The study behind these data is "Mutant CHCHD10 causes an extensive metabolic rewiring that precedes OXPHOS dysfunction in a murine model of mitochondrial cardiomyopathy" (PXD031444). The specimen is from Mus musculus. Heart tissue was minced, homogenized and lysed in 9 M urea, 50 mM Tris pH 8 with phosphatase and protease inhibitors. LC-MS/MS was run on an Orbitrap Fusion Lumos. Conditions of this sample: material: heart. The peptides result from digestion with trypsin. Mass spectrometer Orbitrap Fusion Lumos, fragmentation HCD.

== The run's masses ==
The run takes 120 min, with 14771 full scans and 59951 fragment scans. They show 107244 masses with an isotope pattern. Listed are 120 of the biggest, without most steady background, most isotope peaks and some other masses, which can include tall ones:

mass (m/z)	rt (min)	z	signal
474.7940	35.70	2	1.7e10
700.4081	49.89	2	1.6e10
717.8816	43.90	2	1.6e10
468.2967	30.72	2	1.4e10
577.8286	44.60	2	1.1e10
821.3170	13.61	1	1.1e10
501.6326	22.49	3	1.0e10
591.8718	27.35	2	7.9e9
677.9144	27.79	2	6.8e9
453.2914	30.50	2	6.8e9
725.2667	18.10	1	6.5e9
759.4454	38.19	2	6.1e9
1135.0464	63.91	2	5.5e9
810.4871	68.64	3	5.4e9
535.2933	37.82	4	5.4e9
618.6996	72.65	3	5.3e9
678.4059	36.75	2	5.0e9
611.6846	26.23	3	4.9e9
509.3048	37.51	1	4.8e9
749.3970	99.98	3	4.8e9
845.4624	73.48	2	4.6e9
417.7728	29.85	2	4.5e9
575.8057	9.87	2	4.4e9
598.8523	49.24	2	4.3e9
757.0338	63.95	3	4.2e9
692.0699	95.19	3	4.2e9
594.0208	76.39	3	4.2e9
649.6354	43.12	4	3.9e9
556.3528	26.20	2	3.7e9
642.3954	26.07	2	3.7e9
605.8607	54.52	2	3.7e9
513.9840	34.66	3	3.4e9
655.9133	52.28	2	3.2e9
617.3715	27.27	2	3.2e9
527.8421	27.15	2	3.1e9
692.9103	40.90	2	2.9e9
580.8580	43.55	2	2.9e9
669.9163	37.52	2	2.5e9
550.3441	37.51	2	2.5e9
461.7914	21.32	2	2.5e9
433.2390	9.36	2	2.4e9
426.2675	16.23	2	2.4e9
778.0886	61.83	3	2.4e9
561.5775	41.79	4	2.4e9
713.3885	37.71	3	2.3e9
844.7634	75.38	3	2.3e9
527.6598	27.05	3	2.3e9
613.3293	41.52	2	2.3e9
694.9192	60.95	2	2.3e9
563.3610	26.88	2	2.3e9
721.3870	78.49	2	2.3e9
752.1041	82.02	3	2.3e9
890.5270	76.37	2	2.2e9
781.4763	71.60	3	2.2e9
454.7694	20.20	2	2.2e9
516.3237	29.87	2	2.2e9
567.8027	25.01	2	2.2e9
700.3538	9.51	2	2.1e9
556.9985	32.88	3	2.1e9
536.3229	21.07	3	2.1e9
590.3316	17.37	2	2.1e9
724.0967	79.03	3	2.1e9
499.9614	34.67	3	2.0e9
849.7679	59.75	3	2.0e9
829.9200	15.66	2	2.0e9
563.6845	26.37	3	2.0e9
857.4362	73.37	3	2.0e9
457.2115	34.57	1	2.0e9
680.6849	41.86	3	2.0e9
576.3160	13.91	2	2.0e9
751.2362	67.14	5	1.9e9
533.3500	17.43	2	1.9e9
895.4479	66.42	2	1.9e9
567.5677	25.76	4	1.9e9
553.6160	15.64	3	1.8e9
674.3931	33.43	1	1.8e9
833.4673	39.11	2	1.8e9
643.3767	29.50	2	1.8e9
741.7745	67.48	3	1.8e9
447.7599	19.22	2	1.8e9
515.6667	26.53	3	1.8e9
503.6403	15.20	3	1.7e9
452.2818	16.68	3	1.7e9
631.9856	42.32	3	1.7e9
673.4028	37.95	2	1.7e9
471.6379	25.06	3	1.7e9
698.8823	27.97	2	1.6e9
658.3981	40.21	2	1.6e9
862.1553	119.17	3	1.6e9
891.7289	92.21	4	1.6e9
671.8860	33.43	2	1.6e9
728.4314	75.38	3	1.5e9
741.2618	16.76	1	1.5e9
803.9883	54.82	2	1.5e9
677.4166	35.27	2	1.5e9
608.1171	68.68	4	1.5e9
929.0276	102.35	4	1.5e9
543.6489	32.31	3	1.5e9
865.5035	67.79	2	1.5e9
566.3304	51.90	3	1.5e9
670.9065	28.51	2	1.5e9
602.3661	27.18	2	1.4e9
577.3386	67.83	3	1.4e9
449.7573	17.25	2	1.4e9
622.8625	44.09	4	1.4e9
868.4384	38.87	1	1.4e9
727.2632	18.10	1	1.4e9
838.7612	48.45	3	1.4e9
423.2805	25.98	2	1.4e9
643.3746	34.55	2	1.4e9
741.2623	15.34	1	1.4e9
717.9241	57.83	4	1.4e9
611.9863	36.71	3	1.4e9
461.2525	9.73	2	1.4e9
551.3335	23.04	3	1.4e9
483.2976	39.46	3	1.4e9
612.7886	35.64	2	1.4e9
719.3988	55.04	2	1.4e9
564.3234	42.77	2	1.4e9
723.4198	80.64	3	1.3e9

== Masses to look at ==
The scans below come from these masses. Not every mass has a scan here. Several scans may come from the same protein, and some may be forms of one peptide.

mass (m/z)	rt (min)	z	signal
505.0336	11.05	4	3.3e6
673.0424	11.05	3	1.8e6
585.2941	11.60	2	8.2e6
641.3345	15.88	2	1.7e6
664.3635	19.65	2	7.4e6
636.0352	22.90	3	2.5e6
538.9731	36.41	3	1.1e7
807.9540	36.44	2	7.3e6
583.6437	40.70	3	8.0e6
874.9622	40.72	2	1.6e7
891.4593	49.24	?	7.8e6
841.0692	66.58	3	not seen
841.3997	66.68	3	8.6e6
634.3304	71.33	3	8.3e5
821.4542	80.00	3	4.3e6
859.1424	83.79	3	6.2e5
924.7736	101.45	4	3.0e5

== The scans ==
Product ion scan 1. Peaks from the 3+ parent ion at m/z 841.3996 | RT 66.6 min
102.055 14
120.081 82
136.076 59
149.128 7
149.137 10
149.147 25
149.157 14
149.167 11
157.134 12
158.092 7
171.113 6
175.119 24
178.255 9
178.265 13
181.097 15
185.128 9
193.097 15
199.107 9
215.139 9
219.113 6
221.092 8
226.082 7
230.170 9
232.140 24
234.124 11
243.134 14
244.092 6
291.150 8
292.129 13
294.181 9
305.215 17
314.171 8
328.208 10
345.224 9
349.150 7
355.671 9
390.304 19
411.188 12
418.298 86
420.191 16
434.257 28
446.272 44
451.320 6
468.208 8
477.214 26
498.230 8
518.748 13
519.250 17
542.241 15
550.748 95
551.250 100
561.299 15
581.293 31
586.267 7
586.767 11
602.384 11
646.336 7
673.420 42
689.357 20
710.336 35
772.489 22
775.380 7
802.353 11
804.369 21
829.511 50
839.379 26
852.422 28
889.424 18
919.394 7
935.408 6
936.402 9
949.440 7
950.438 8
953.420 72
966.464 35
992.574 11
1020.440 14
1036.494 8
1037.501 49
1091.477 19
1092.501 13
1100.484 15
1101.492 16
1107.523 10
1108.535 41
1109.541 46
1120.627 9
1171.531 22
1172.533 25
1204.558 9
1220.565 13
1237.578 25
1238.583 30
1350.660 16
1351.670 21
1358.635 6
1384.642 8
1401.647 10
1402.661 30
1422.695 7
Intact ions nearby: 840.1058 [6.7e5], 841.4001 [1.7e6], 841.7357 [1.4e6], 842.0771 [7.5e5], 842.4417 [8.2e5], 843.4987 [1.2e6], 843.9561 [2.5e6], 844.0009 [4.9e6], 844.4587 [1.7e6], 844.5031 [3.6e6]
Best match: (tmtpro)-EM(ox)EENFALEAANYQDTIGR picked at isotope +1 [0.90]
Fragment matches: 102.055 (E immonium) | 120.081 (F immonium) | 136.076 (Y immonium) | 158.092 (y1-NH3) | 175.119 (y1) | 232.140 (y2) | 305.215 (tag ion) | 314.171 (int(ALE)) | 345.224 (y3) | 349.150 (int(ANY)) | 434.257 (b1) | 446.272 (y4) | 519.250 (y9^2) | 561.299 (y5) | 581.293 (b2) | 646.336 (b3-CH4SO) | 689.357 (y6) | 710.336 (b3) | 775.380 (b4-CH4SO) | 839.379 (b4) | 852.422 (y7) | 889.424 (b5-CH4SO) | 935.408 (b5-H2O) | 936.402 (b5-NH3) | 949.440 (y8-NH3) | 950.438 (y8-NH3 13C) | 953.420 (b5) | 966.464 (y8) | 1036.494 (b6-CH4SO) | 1037.501 (y9) | 1100.484 (b6) | 1101.492 (b6 13C) | 1107.523 (b7-CH4SO) | 1108.535 (y10) | 1109.541 (y10 13C) | 1171.531 (b7) | 1172.533 (b7 13C) | 1237.578 (y11) | 1238.583 (y11 13C) | 1350.660 (y12) | 1351.670 (y12 13C)

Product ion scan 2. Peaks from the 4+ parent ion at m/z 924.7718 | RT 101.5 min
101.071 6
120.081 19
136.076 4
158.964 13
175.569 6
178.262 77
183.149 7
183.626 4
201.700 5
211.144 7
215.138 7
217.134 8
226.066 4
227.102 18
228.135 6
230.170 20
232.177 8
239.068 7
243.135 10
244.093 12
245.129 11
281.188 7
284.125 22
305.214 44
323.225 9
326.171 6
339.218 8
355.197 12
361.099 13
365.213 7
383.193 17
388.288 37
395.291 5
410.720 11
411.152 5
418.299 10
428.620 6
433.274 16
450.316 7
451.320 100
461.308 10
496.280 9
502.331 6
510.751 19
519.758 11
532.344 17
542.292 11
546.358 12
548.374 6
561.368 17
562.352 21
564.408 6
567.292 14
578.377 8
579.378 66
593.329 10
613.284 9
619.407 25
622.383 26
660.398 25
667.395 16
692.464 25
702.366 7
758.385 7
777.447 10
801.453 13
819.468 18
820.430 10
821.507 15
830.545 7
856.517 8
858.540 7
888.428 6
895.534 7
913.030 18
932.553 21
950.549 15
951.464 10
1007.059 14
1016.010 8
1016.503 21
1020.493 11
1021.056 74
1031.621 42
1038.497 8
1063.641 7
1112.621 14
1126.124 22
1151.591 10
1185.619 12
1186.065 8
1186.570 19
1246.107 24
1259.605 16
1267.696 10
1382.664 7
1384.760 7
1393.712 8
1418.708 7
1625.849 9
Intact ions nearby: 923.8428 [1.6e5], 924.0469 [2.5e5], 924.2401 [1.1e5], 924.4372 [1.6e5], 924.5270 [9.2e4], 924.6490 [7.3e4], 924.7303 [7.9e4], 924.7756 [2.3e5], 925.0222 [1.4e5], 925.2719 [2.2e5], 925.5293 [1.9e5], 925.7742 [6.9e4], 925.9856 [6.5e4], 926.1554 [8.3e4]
Best match: (tmtpro)-QVQC(cam)MSLLESQK(tmtpro)PLPDAVLEELQK(tmtpro) [0.99]
Fragment matches: 101.071 (Q immonium) | 284.125 (int(PDA)) | 305.214 (tag ion) | 326.171 (int(LPD)) | 383.193 (int(PDAV)) | 433.274 (b1) | 451.320 (y1) | 496.280 (int(PDAVL)) | 532.344 (b2) | 561.368 (y2-H2O) | 562.352 (y2-NH3) | 579.378 (y2) | 593.329 (int(PLPDAV)) | 660.398 (b3) | 692.464 (y3) | 777.447 (int(ESQK(tmtpro))) | 819.468 (y12-H2O^2) | 820.430 (b4) | 821.507 (y4) | 950.549 (y5) | 951.464 (b5) | 1020.493 (b6-H2O) | 1021.056 (b12^2) | 1038.497 (b6) | 1063.641 (y6) | 1126.124 (b14^2) | 1151.591 (b7) | 1267.696 (b17^2) | 1393.712 (b9)

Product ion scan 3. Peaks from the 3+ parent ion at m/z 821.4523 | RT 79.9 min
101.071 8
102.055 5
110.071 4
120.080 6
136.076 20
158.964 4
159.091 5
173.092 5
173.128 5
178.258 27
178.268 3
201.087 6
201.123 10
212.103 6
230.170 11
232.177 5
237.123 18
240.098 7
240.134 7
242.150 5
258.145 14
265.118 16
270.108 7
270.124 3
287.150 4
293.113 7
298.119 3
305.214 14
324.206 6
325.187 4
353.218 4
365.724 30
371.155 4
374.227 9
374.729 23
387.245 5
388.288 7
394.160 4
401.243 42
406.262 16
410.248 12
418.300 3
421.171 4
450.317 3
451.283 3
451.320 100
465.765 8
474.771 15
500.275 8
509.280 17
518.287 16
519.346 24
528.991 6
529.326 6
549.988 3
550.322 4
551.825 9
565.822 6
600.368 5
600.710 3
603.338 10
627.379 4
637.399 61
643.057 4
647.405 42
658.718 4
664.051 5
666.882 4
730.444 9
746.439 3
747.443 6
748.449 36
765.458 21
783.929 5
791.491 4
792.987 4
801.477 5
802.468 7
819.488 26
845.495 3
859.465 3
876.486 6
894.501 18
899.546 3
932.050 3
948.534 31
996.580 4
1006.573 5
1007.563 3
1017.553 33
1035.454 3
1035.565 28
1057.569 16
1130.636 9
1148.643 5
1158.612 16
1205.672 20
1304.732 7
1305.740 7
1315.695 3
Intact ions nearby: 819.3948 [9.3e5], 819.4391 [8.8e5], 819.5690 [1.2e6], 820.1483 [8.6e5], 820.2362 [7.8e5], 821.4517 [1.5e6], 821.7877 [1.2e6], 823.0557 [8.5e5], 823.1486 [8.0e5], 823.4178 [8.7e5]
Best match: (tmtpro)-TIQTAESLGVTYEQWK(tmtpro) [0.99]
Fragment matches: 101.071 (Q immonium) | 102.055 (E immonium) | 136.076 (Y immonium) | 159.091 (W immonium) | 173.092 (int(TA)) | 173.128 (int(SL-CO)) | 201.087 (int(AE)) | 201.123 (int(SL)) | 237.123 (int(TY-CO)) | 240.134 (int(SLG-H2O)) | 242.150 (int(IQ)) | 258.145 (int(SLG)) | 265.118 (int(TY)) | 293.113 (int(YE)) | 305.214 (tag ion) | 394.160 (int(TYE)) | 406.262 (b1) | 421.171 (int(YEQ)) | 451.320 (y1) | 519.346 (b2) | 637.399 (y2) | 647.405 (b3) | 730.444 (b4-H2O) | 747.443 (y3-H2O) | 748.449 (b4) | 765.458 (y3) | 791.491 (a5) | 801.477 (b5-H2O) | 802.468 (b5-NH3) | 819.488 (b5) | 876.486 (y4-H2O) | 894.501 (y4) | 948.534 (b6) | 1007.563 (a7) | 1017.553 (b7-H2O) | 1035.565 (b7) | 1057.569 (y5) | 1130.636 (b8-H2O) | 1148.643 (b8) | 1158.612 (y6) | 1205.672 (b9) | 1304.732 (b10) | 1305.740 (b10 13C)

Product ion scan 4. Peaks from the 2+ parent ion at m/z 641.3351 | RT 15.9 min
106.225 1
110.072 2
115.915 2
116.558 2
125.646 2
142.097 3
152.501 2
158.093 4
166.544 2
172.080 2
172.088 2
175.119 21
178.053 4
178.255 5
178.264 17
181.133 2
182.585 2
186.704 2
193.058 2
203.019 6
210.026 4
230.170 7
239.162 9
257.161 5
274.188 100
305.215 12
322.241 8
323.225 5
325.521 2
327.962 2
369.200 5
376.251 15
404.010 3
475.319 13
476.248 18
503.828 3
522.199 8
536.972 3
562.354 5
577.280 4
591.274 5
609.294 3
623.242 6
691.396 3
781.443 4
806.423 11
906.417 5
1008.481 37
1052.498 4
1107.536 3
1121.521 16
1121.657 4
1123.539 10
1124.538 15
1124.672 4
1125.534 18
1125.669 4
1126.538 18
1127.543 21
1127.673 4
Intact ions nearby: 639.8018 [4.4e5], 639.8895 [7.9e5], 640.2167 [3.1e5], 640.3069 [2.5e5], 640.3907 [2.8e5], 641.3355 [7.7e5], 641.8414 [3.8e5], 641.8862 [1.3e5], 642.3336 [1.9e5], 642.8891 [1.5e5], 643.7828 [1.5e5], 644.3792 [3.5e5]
Best match: (tmtpro)-AVSEDSDVR [0.99]
Fragment matches: 158.093 (y1-NH3) | 175.119 (y1) | 257.161 (y2-NH3) | 274.188 (y2) | 305.215 (tag ion) | 376.251 (b1) | 475.319 (b2) | 476.248 (y4) | 562.354 (b3) | 591.274 (y5) | 691.396 (b4) | 806.423 (b5) | 906.417 (y8) | 1008.481 (b7)

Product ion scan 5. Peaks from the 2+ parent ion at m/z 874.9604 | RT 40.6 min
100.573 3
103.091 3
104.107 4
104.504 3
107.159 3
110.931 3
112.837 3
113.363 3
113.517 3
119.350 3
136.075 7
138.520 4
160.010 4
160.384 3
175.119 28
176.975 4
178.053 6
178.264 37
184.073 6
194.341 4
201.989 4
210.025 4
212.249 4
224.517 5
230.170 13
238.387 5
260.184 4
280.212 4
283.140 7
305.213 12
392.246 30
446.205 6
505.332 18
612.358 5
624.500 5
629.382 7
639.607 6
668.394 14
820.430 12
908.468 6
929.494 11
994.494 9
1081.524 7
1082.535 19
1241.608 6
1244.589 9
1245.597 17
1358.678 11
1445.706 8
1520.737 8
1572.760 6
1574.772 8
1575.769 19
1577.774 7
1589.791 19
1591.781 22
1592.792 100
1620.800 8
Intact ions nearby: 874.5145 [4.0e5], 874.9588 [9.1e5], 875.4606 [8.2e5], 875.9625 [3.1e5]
Best match: (tmtpro)-SLYSSSPGGAYVTR [0.90]
Fragment matches: 136.075 (Y immonium) | 175.119 (y1) | 283.140 (int(PGGA)) | 305.213 (tag ion) | 392.246 (b1) | 446.205 (int(PGGAY)) | 505.332 (b2) | 668.394 (b3) | 820.430 (y8) | 929.494 (b6) | 994.494 (y10) | 1081.524 (y11) | 1244.589 (y12)

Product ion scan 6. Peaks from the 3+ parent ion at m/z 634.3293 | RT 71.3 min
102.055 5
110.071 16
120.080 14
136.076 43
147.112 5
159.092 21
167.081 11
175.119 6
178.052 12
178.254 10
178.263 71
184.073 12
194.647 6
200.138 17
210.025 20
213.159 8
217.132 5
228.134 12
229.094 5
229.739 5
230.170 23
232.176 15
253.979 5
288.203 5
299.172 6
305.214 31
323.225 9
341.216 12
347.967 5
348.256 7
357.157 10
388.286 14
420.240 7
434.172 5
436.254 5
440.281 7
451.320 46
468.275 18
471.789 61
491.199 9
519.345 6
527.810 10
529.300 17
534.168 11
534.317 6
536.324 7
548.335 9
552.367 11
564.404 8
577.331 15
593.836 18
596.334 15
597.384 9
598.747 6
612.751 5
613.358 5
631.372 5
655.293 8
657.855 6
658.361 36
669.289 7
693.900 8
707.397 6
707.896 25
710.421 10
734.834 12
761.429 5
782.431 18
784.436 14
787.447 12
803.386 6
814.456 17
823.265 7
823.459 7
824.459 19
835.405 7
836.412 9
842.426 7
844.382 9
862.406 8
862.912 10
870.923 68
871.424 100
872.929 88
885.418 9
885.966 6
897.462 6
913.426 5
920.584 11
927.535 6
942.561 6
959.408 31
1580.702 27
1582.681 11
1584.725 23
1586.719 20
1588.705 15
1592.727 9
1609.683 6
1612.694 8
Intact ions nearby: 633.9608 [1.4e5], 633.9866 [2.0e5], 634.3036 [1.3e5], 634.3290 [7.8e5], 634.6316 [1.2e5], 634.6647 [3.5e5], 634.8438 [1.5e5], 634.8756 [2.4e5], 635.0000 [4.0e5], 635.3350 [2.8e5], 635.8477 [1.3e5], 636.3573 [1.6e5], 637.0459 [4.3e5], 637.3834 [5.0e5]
Best match: unknown

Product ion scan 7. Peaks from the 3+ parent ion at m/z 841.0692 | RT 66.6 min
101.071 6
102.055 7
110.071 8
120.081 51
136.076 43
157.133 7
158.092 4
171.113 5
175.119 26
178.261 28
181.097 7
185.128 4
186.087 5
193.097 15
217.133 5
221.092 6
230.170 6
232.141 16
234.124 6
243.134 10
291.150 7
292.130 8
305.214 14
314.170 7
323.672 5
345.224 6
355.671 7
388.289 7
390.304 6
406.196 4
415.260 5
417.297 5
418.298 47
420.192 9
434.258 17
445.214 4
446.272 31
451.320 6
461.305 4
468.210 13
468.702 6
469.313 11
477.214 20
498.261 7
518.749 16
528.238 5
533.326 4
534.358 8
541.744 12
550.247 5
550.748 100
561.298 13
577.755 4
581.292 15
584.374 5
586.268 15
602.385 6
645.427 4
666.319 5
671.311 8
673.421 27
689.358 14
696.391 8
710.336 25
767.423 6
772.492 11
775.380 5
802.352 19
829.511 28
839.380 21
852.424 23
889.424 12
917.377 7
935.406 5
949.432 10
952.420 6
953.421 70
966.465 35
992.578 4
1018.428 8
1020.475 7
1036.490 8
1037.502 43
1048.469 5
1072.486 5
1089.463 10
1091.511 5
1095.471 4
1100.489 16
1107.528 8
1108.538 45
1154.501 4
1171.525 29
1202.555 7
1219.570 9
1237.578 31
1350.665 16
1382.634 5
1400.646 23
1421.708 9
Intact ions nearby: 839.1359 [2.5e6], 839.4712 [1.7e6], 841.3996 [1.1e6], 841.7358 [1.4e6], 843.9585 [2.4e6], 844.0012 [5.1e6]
Best match: (tmtpro)-EM(ox)EENFALEAANYQDTIGR [0.99]
Fragment matches: 101.071 (Q immonium) | 102.055 (E immonium) | 120.081 (F immonium) | 136.076 (Y immonium) | 157.133 (int(AL-CO)) | 158.092 (y1-NH3) | 171.113 (int(IG)) | 175.119 (y1) | 185.128 (int(AL)) | 186.087 (int(AN)) | 232.141 (y2) | 243.134 (int(LE)) | 292.130 (int(YQ)) | 305.214 (tag ion) | 314.170 (int(ALE)) | 345.224 (y3) | 434.258 (b1) | 446.272 (y4) | 561.298 (y5) | 581.292 (b2) | 689.358 (y6) | 710.336 (b3) | 775.380 (b4-CH4SO) | 839.380 (b4) | 852.424 (y7) | 889.424 (b5-CH4SO) | 935.406 (b5-H2O) | 949.432 (y8-NH3) | 953.421 (b5) | 966.465 (y8) | 1020.475 (y9-NH3) | 1036.490 (b6-CH4SO) | 1037.502 (y9) | 1091.511 (y10-NH3) | 1100.489 (b6) | 1107.528 (b7-CH4SO) | 1108.538 (y10) | 1154.501 (b7-NH3) | 1171.525 (b7) | 1219.570 (y11-H2O) | 1237.578 (y11) | 1350.665 (y12) | 1421.708 (y13)

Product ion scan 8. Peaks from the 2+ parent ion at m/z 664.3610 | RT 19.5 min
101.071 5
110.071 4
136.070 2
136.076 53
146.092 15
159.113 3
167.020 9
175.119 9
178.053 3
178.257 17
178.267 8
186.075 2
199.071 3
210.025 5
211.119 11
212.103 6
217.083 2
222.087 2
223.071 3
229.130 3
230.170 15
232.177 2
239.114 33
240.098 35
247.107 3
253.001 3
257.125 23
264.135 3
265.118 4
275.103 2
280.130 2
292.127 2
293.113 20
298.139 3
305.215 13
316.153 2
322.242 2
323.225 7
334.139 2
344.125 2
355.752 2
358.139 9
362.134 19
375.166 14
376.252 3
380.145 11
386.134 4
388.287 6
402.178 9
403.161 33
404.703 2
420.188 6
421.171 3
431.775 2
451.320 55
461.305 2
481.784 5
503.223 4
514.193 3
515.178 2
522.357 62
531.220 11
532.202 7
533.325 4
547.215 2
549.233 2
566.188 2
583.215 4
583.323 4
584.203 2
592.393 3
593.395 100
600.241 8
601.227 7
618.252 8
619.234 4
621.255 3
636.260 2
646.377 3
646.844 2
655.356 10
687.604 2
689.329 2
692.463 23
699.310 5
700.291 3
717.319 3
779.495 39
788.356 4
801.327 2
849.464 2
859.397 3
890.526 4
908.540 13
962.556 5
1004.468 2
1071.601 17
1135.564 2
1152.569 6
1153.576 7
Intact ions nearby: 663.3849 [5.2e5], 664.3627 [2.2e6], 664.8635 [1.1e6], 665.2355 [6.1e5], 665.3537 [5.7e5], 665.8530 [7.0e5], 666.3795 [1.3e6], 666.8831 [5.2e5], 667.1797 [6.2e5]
Best match: QQYESVAAK(tmtpro) [0.99]
Fragment matches: 101.071 (a1) | 136.076 (Y immonium) | 199.071 (int(ES-H2O)) | 217.083 (int(ES)) | 229.130 (a2) | 239.114 (b2-H2O) | 240.098 (b2-NH3) | 257.125 (b2) | 264.135 (int(QY-CO)) | 265.118 (int(YE-CO)) | 275.103 (int(YE-H2O)) | 292.127 (int(QY)) | 293.113 (int(YE)) | 298.139 (int(ESV-H2O)) | 305.215 (tag ion) | 316.153 (int(ESV)) | 362.134 (int(YES-H2O)) | 380.145 (int(YES)) | 402.178 (b3-H2O) | 403.161 (b3-NH3) | 420.188 (b3) | 421.171 (int(QYE)) | 451.320 (y1) | 522.357 (y2) | 531.220 (b4-H2O) | 532.202 (b4-NH3) | 549.233 (b4) | 593.395 (y3) | 618.252 (b5-H2O) | 619.234 (b5-NH3) | 636.260 (b5) | 655.356 (precursor-H2O^2) | 692.463 (y4) | 717.319 (b6-H2O) | 779.495 (y5) | 788.356 (b7-H2O) | 859.397 (b8-H2O) | 890.526 (y6-H2O) | 908.540 (y6) | 1071.601 (y7)

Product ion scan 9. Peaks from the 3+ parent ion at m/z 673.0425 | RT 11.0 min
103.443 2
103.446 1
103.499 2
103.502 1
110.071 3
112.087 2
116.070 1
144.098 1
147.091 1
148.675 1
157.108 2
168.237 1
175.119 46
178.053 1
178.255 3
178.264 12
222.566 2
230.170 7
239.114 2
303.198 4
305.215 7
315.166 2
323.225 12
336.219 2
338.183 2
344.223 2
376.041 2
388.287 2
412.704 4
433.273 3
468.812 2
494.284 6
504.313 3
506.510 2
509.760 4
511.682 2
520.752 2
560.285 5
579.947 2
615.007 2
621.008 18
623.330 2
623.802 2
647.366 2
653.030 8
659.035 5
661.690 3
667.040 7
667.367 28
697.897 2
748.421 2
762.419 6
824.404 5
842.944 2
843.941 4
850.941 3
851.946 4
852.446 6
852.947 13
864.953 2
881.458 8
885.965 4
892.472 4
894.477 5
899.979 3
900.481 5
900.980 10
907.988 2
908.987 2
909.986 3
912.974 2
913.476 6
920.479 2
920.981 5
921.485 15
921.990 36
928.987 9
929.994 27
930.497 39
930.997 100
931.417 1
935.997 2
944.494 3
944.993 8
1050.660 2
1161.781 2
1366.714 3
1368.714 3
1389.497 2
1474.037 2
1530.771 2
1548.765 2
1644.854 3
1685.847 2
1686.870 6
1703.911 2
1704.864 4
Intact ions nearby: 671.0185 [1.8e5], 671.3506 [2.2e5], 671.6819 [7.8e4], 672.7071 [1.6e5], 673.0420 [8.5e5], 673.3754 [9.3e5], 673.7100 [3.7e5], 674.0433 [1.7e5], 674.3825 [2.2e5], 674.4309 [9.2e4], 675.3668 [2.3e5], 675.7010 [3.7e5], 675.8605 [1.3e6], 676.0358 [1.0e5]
Best match: (tmtpro)-QAK(tmtpro)QESNEYRR [0.99]
Fragment matches: 112.087 (R-NH3 immonium) | 157.108 (y1-H2O) | 175.119 (y1) | 305.215 (tag ion) | 412.704 (y6^2) | 433.273 (b1) | 468.812 (b3^2) | 494.284 (y3) | 504.313 (b2) | 623.330 (y4) | 667.040 (precursor-H2O^3) | 667.367 (precursor-NH3^3) | 697.897 (b7^2) | 762.419 (b8^2) | 824.404 (y6) | 843.941 (b9^2) | 913.476 (b10-NH3^2) | 921.990 (b10^2) | 1686.870 (b9)

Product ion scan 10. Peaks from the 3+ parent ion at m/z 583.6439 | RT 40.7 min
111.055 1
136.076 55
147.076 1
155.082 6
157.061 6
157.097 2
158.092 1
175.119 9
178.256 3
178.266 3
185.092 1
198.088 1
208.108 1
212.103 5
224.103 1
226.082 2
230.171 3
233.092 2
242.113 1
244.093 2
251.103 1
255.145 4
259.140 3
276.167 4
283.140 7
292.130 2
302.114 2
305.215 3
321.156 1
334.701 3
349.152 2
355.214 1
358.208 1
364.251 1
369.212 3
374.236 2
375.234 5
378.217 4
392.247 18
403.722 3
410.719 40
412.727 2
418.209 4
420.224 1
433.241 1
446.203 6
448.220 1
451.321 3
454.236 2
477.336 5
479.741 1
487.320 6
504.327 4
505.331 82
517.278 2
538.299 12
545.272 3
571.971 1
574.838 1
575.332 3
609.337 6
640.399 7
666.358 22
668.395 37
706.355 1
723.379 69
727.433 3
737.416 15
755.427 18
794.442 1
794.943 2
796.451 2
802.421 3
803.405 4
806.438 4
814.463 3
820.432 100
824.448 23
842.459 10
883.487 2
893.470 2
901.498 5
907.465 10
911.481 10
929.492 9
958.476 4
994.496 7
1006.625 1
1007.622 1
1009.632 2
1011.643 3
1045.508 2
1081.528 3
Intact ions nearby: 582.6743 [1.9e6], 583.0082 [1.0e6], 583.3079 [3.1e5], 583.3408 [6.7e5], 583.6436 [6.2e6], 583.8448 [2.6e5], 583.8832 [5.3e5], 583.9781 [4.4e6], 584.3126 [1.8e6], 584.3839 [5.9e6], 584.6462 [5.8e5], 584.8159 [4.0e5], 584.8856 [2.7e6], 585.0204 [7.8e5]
The same neutral mass as scan 5, in a different charge state and at about the same time. Recurring here: that scan's b1, b2, b3, b6, y1, y8, y10 and y11.
Best match: (tmtpro)-SLYSSSPGGAYVTR [0.99]
Fragment matches: 136.076 (Y immonium) | 155.082 (int(PG)) | 157.097 (int(SP-CO)) | 158.092 (y1-NH3) | 175.119 (y1) | 185.092 (int(SP)) | 212.103 (int(PGG)) | 224.103 (int(SPG-H2O)) | 233.092 (int(YS-H2O)) | 242.113 (int(SPG)) | 251.103 (int(YS)) | 259.140 (y2-NH3) | 276.167 (y2) | 283.140 (int(PGGA)) | 292.130 (int(GAY)) | 305.215 (tag ion) | 349.152 (int(GGAY)) | 358.208 (y3-NH3) | 364.251 (a1) | 375.234 (y3) | 392.247 (b1) | 410.719 (y8^2) | 446.203 (int(PGGAY)) | 454.236 (y9^2) | 477.336 (a2) | 487.320 (b2-H2O) | 505.331 (b2) | 538.299 (y4) | 545.272 (int(PGGAYV)) | 609.337 (y5) | 640.399 (a3) | 666.358 (y6) | 668.395 (b3) | 706.355 (y7-NH3) | 723.379 (y7) | 727.433 (a4) | 737.416 (b4-H2O) | 755.427 (b4) | 802.421 (y8-H2O) | 803.405 (y8-NH3) | 814.463 (a5) | 820.432 (y8) | 824.448 (b5-H2O) | 842.459 (b5) | 901.498 (a6) | 907.465 (y9) | 911.481 (b6-H2O) | 929.492 (b6) | 994.496 (y10) | 1081.528 (y11)

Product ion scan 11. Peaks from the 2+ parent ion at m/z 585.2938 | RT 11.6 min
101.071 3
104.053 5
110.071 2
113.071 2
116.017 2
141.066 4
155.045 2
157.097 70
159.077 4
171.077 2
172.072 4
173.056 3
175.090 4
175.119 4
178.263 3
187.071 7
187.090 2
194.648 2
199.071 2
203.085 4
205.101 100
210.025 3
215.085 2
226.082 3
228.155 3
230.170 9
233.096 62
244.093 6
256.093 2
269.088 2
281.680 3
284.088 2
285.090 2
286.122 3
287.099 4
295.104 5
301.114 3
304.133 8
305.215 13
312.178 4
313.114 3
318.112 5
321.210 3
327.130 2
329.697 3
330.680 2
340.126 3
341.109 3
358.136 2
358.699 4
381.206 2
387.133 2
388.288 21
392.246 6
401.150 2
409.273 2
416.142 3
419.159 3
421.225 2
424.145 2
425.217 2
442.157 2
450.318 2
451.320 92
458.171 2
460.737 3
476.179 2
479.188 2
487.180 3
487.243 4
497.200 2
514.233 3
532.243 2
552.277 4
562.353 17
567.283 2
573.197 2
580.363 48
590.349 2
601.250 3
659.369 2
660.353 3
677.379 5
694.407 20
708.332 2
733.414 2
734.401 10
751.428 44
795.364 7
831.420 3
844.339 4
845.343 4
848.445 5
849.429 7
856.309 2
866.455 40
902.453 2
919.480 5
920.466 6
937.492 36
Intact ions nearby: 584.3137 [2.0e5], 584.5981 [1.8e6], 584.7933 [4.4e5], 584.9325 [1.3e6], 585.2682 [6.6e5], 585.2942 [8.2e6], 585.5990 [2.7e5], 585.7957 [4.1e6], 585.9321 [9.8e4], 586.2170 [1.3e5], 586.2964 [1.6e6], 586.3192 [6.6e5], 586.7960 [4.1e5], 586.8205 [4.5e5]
Best match: TMADGNEK(tmtpro) [0.99]
Fragment matches: 104.053 (M immonium) | 159.077 (int(AD-CO)) | 172.072 (int(GN)) | 173.056 (int(DG)) | 175.090 (int(MA-CO)) | 187.071 (int(AD)) | 203.085 (int(MA)) | 205.101 (a2) | 215.085 (b2-H2O) | 226.082 (int(NE-H2O)) | 233.096 (b2) | 244.093 (int(NE)) | 286.122 (b3-H2O) | 287.099 (int(DGN)) | 301.114 (int(GNE)) | 304.133 (b3) | 305.215 (tag ion) | 318.112 (int(MAD)) | 358.136 (int(ADGN)) | 401.150 (b4-H2O) | 416.142 (int(DGNE)) | 419.159 (b4) | 425.217 (y5-NH3^2) | 451.320 (y1) | 458.171 (b5-H2O) | 460.737 (y6-NH3^2) | 476.179 (b5) | 562.353 (y2-H2O) | 573.197 (b6-NH3) | 580.363 (y2) | 677.379 (y3-NH3) | 694.407 (y3) | 733.414 (y4-H2O) | 734.401 (y4-NH3) | 751.428 (y4) | 848.445 (y5-H2O) | 849.429 (y5-NH3) | 866.455 (y5) | 919.480 (y6-H2O) | 920.466 (y6-NH3) | 937.492 (y6)

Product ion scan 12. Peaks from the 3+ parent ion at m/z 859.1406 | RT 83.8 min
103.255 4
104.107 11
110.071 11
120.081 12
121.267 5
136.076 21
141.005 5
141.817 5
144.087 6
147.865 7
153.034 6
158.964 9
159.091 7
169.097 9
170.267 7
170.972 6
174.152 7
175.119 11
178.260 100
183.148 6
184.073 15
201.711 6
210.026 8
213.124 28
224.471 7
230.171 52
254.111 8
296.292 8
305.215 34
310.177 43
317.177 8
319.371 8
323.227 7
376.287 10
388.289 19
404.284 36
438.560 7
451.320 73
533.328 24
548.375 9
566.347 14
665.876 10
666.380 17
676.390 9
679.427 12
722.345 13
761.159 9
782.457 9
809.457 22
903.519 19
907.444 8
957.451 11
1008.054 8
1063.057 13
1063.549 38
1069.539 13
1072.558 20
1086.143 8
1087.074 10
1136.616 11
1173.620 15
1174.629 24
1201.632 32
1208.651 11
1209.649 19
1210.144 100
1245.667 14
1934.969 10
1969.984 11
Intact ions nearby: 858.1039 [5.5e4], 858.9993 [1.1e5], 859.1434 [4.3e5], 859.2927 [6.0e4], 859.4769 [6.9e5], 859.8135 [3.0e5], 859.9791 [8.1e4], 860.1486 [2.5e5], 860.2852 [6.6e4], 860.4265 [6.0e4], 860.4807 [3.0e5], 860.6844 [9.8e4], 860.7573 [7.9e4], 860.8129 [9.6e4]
Best match: (tmtpro)-VELQELNDRFANYIDK(tmtpro) [0.99]
Fragment matches: 120.081 (F immonium) | 136.076 (Y immonium) | 305.215 (tag ion) | 376.287 (a1) | 404.284 (b1) | 451.320 (y1) | 533.328 (b2) | 566.347 (y2) | 665.876 (y8^2) | 666.380 (y8^2 13C) | 679.427 (y3) | 903.519 (b5) | 1063.057 (b15^2) | 1174.629 (y7) | 1245.667 (b8)

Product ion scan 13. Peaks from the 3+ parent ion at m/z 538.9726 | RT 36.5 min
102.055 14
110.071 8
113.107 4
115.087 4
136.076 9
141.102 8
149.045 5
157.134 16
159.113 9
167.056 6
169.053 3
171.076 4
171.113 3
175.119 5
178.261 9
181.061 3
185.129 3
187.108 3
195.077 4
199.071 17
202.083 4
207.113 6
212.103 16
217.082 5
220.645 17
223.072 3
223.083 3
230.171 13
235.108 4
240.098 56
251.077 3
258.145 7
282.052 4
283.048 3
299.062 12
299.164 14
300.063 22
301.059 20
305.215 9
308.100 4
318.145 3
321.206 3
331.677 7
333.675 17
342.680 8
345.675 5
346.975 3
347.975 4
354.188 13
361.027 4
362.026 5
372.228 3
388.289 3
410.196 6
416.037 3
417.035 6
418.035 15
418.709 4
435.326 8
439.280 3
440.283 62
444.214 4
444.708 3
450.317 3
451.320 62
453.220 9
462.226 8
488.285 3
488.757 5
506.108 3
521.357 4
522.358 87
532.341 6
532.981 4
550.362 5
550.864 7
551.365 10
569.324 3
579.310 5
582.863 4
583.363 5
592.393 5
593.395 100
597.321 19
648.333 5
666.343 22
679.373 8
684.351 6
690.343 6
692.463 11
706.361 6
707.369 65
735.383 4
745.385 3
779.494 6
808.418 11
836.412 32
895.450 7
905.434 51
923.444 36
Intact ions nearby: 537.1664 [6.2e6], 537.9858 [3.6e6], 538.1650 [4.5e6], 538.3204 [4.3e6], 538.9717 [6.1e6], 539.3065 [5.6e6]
Best match: (tmtpro)-Q(-nh3)QYESVAAK(tmtpro) [0.35]; or (tmtpro)-QQ(-nh3)YESVAAK(tmtpro) [0.35]; or another sequence or form [0.30]
Fragment matches (first sequence): 102.055 (E immonium) | 136.076 (Y immonium) | 258.145 (int(SVA)) | 305.215 (tag ion) | 451.320 (y1) | 522.358 (y2) | 593.395 (y3) | 679.373 (a3) | 690.343 (b3-NH3) | 692.463 (y4) | 707.369 (b3) | 779.494 (y5) | 808.418 (a4) | 836.412 (b4) | 895.450 (a5) | 905.434 (b5-H2O) | 923.444 (b5)

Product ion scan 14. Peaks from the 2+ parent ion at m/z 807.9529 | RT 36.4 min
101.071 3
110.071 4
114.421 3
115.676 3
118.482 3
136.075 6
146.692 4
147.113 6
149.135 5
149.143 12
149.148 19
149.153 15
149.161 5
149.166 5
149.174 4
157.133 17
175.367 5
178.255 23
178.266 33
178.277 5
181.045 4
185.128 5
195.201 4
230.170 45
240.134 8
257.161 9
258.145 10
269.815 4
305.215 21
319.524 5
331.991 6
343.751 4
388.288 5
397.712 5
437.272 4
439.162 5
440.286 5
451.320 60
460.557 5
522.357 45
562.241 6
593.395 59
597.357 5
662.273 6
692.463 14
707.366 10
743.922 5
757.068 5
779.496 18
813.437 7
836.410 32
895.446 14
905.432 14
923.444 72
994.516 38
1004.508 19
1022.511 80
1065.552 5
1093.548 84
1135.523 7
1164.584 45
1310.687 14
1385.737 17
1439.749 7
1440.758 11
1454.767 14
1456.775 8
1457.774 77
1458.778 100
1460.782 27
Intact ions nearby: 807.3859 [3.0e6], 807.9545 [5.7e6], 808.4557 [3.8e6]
Best match: (tmtpro)-Q(-nh3)QYESVAAK(tmtpro) [0.35]; or (tmtpro)-QQ(-nh3)YESVAAK(tmtpro) [0.35]; or another sequence or form [0.30]
Fragment matches (first sequence): 101.071 (Q immonium) | 136.075 (Y immonium) | 240.134 (int(SVA-H2O)) | 258.145 (int(SVA)) | 305.215 (tag ion) | 451.320 (y1) | 522.357 (y2) | 593.395 (y3) | 692.463 (y4) | 707.366 (b3) | 779.496 (y5) | 836.410 (b4) | 895.446 (a5) | 905.432 (b5-H2O) | 923.444 (b5) | 994.516 (a6) | 1004.508 (b6-H2O) | 1022.511 (b6) | 1065.552 (a7) | 1093.548 (b7) | 1164.584 (b8)

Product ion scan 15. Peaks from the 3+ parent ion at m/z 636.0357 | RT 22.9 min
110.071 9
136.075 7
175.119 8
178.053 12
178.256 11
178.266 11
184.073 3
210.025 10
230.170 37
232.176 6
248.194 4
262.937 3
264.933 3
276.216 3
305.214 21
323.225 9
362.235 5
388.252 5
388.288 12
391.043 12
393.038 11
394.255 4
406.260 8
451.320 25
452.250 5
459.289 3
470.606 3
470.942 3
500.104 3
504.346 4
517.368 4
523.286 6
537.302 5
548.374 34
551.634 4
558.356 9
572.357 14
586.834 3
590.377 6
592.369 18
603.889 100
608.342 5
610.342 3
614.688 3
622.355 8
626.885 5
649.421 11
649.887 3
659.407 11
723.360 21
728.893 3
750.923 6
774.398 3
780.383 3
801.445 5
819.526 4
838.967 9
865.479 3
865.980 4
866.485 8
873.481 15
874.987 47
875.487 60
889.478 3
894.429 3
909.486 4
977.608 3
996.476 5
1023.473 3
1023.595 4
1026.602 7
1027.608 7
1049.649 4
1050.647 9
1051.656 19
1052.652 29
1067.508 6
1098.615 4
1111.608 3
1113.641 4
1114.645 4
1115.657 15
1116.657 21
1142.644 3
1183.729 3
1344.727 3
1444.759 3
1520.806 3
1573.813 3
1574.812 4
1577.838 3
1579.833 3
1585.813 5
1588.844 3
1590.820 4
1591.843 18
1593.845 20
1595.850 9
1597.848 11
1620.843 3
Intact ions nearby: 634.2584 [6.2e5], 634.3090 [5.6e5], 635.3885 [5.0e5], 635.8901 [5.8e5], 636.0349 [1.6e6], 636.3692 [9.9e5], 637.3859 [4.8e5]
Best match: (tmtpro)-TMADGNEK(tmtpro)K(tmtpro) [0.90]
Fragment matches: 305.214 (tag ion) | 406.260 (b1) | 451.320 (y1) | 537.302 (b2) | 592.369 (y5^2) | 608.342 (b3) | 649.887 (y6^2) | 723.360 (b4) | 750.923 (y8^2) | 780.383 (b5) | 894.429 (b6) | 1023.473 (b7) | 1183.729 (y5)

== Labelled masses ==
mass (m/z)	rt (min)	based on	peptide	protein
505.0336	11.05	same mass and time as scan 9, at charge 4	(tmtpro)-QAK(tmtpro)QESNEYRR	Vim
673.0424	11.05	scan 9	(tmtpro)-QAK(tmtpro)QESNEYRR	Vim
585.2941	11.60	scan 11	TMADGNEK(tmtpro)	Ywhah
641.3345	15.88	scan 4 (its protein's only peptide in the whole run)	(tmtpro)-AVSEDSDVR	Alpk3 (rests on one peptide)
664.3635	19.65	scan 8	QQYESVAAK(tmtpro)	Vim
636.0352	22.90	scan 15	(tmtpro)-TMADGNEK(tmtpro)K(tmtpro)	Ywhah
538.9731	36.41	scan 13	(tmtpro)-Q(-nh3)QYESVAAK(tmtpro) (only a guess)	Vim, if the peptide is right
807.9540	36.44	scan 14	(tmtpro)-Q(-nh3)QYESVAAK(tmtpro) (only a guess)	Vim, if the peptide is right
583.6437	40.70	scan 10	(tmtpro)-SLYSSSPGGAYVTR	Vim
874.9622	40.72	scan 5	(tmtpro)-SLYSSSPGGAYVTR	Vim
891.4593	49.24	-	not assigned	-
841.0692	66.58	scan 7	(tmtpro)-EM(ox)EENFALEAANYQDTIGR	Vim
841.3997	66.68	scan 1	(tmtpro)-EM(ox)EENFALEAANYQDTIGR picked at isotope +1	Vim
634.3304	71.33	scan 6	not assigned	-
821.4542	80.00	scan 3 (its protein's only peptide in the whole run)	(tmtpro)-TIQTAESLGVTYEQWK(tmtpro)	Pfkfb2 (rests on one peptide)
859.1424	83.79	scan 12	(tmtpro)-VELQELNDRFANYIDK(tmtpro)	Vim
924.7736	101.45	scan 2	(tmtpro)-QVQC(cam)MSLLESQK(tmtpro)PLPDAVLEELQK(tmtpro)	Skic3

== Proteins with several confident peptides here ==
- Scans 1, 5, 7, 8, 9, 10 and 12: 5 peptides of Vimentin (Vim, P20152). These scans cover residues 51-64, 105-120, 274-282, 311-321 and 346-364 of its 466 residues. Scans 13 and 14 may belong here too.
- Scans 11 and 15: 2 peptides of 14-3-3 protein eta (Ywhah, P68510). These scans cover residues 70-78 of its 246 residues.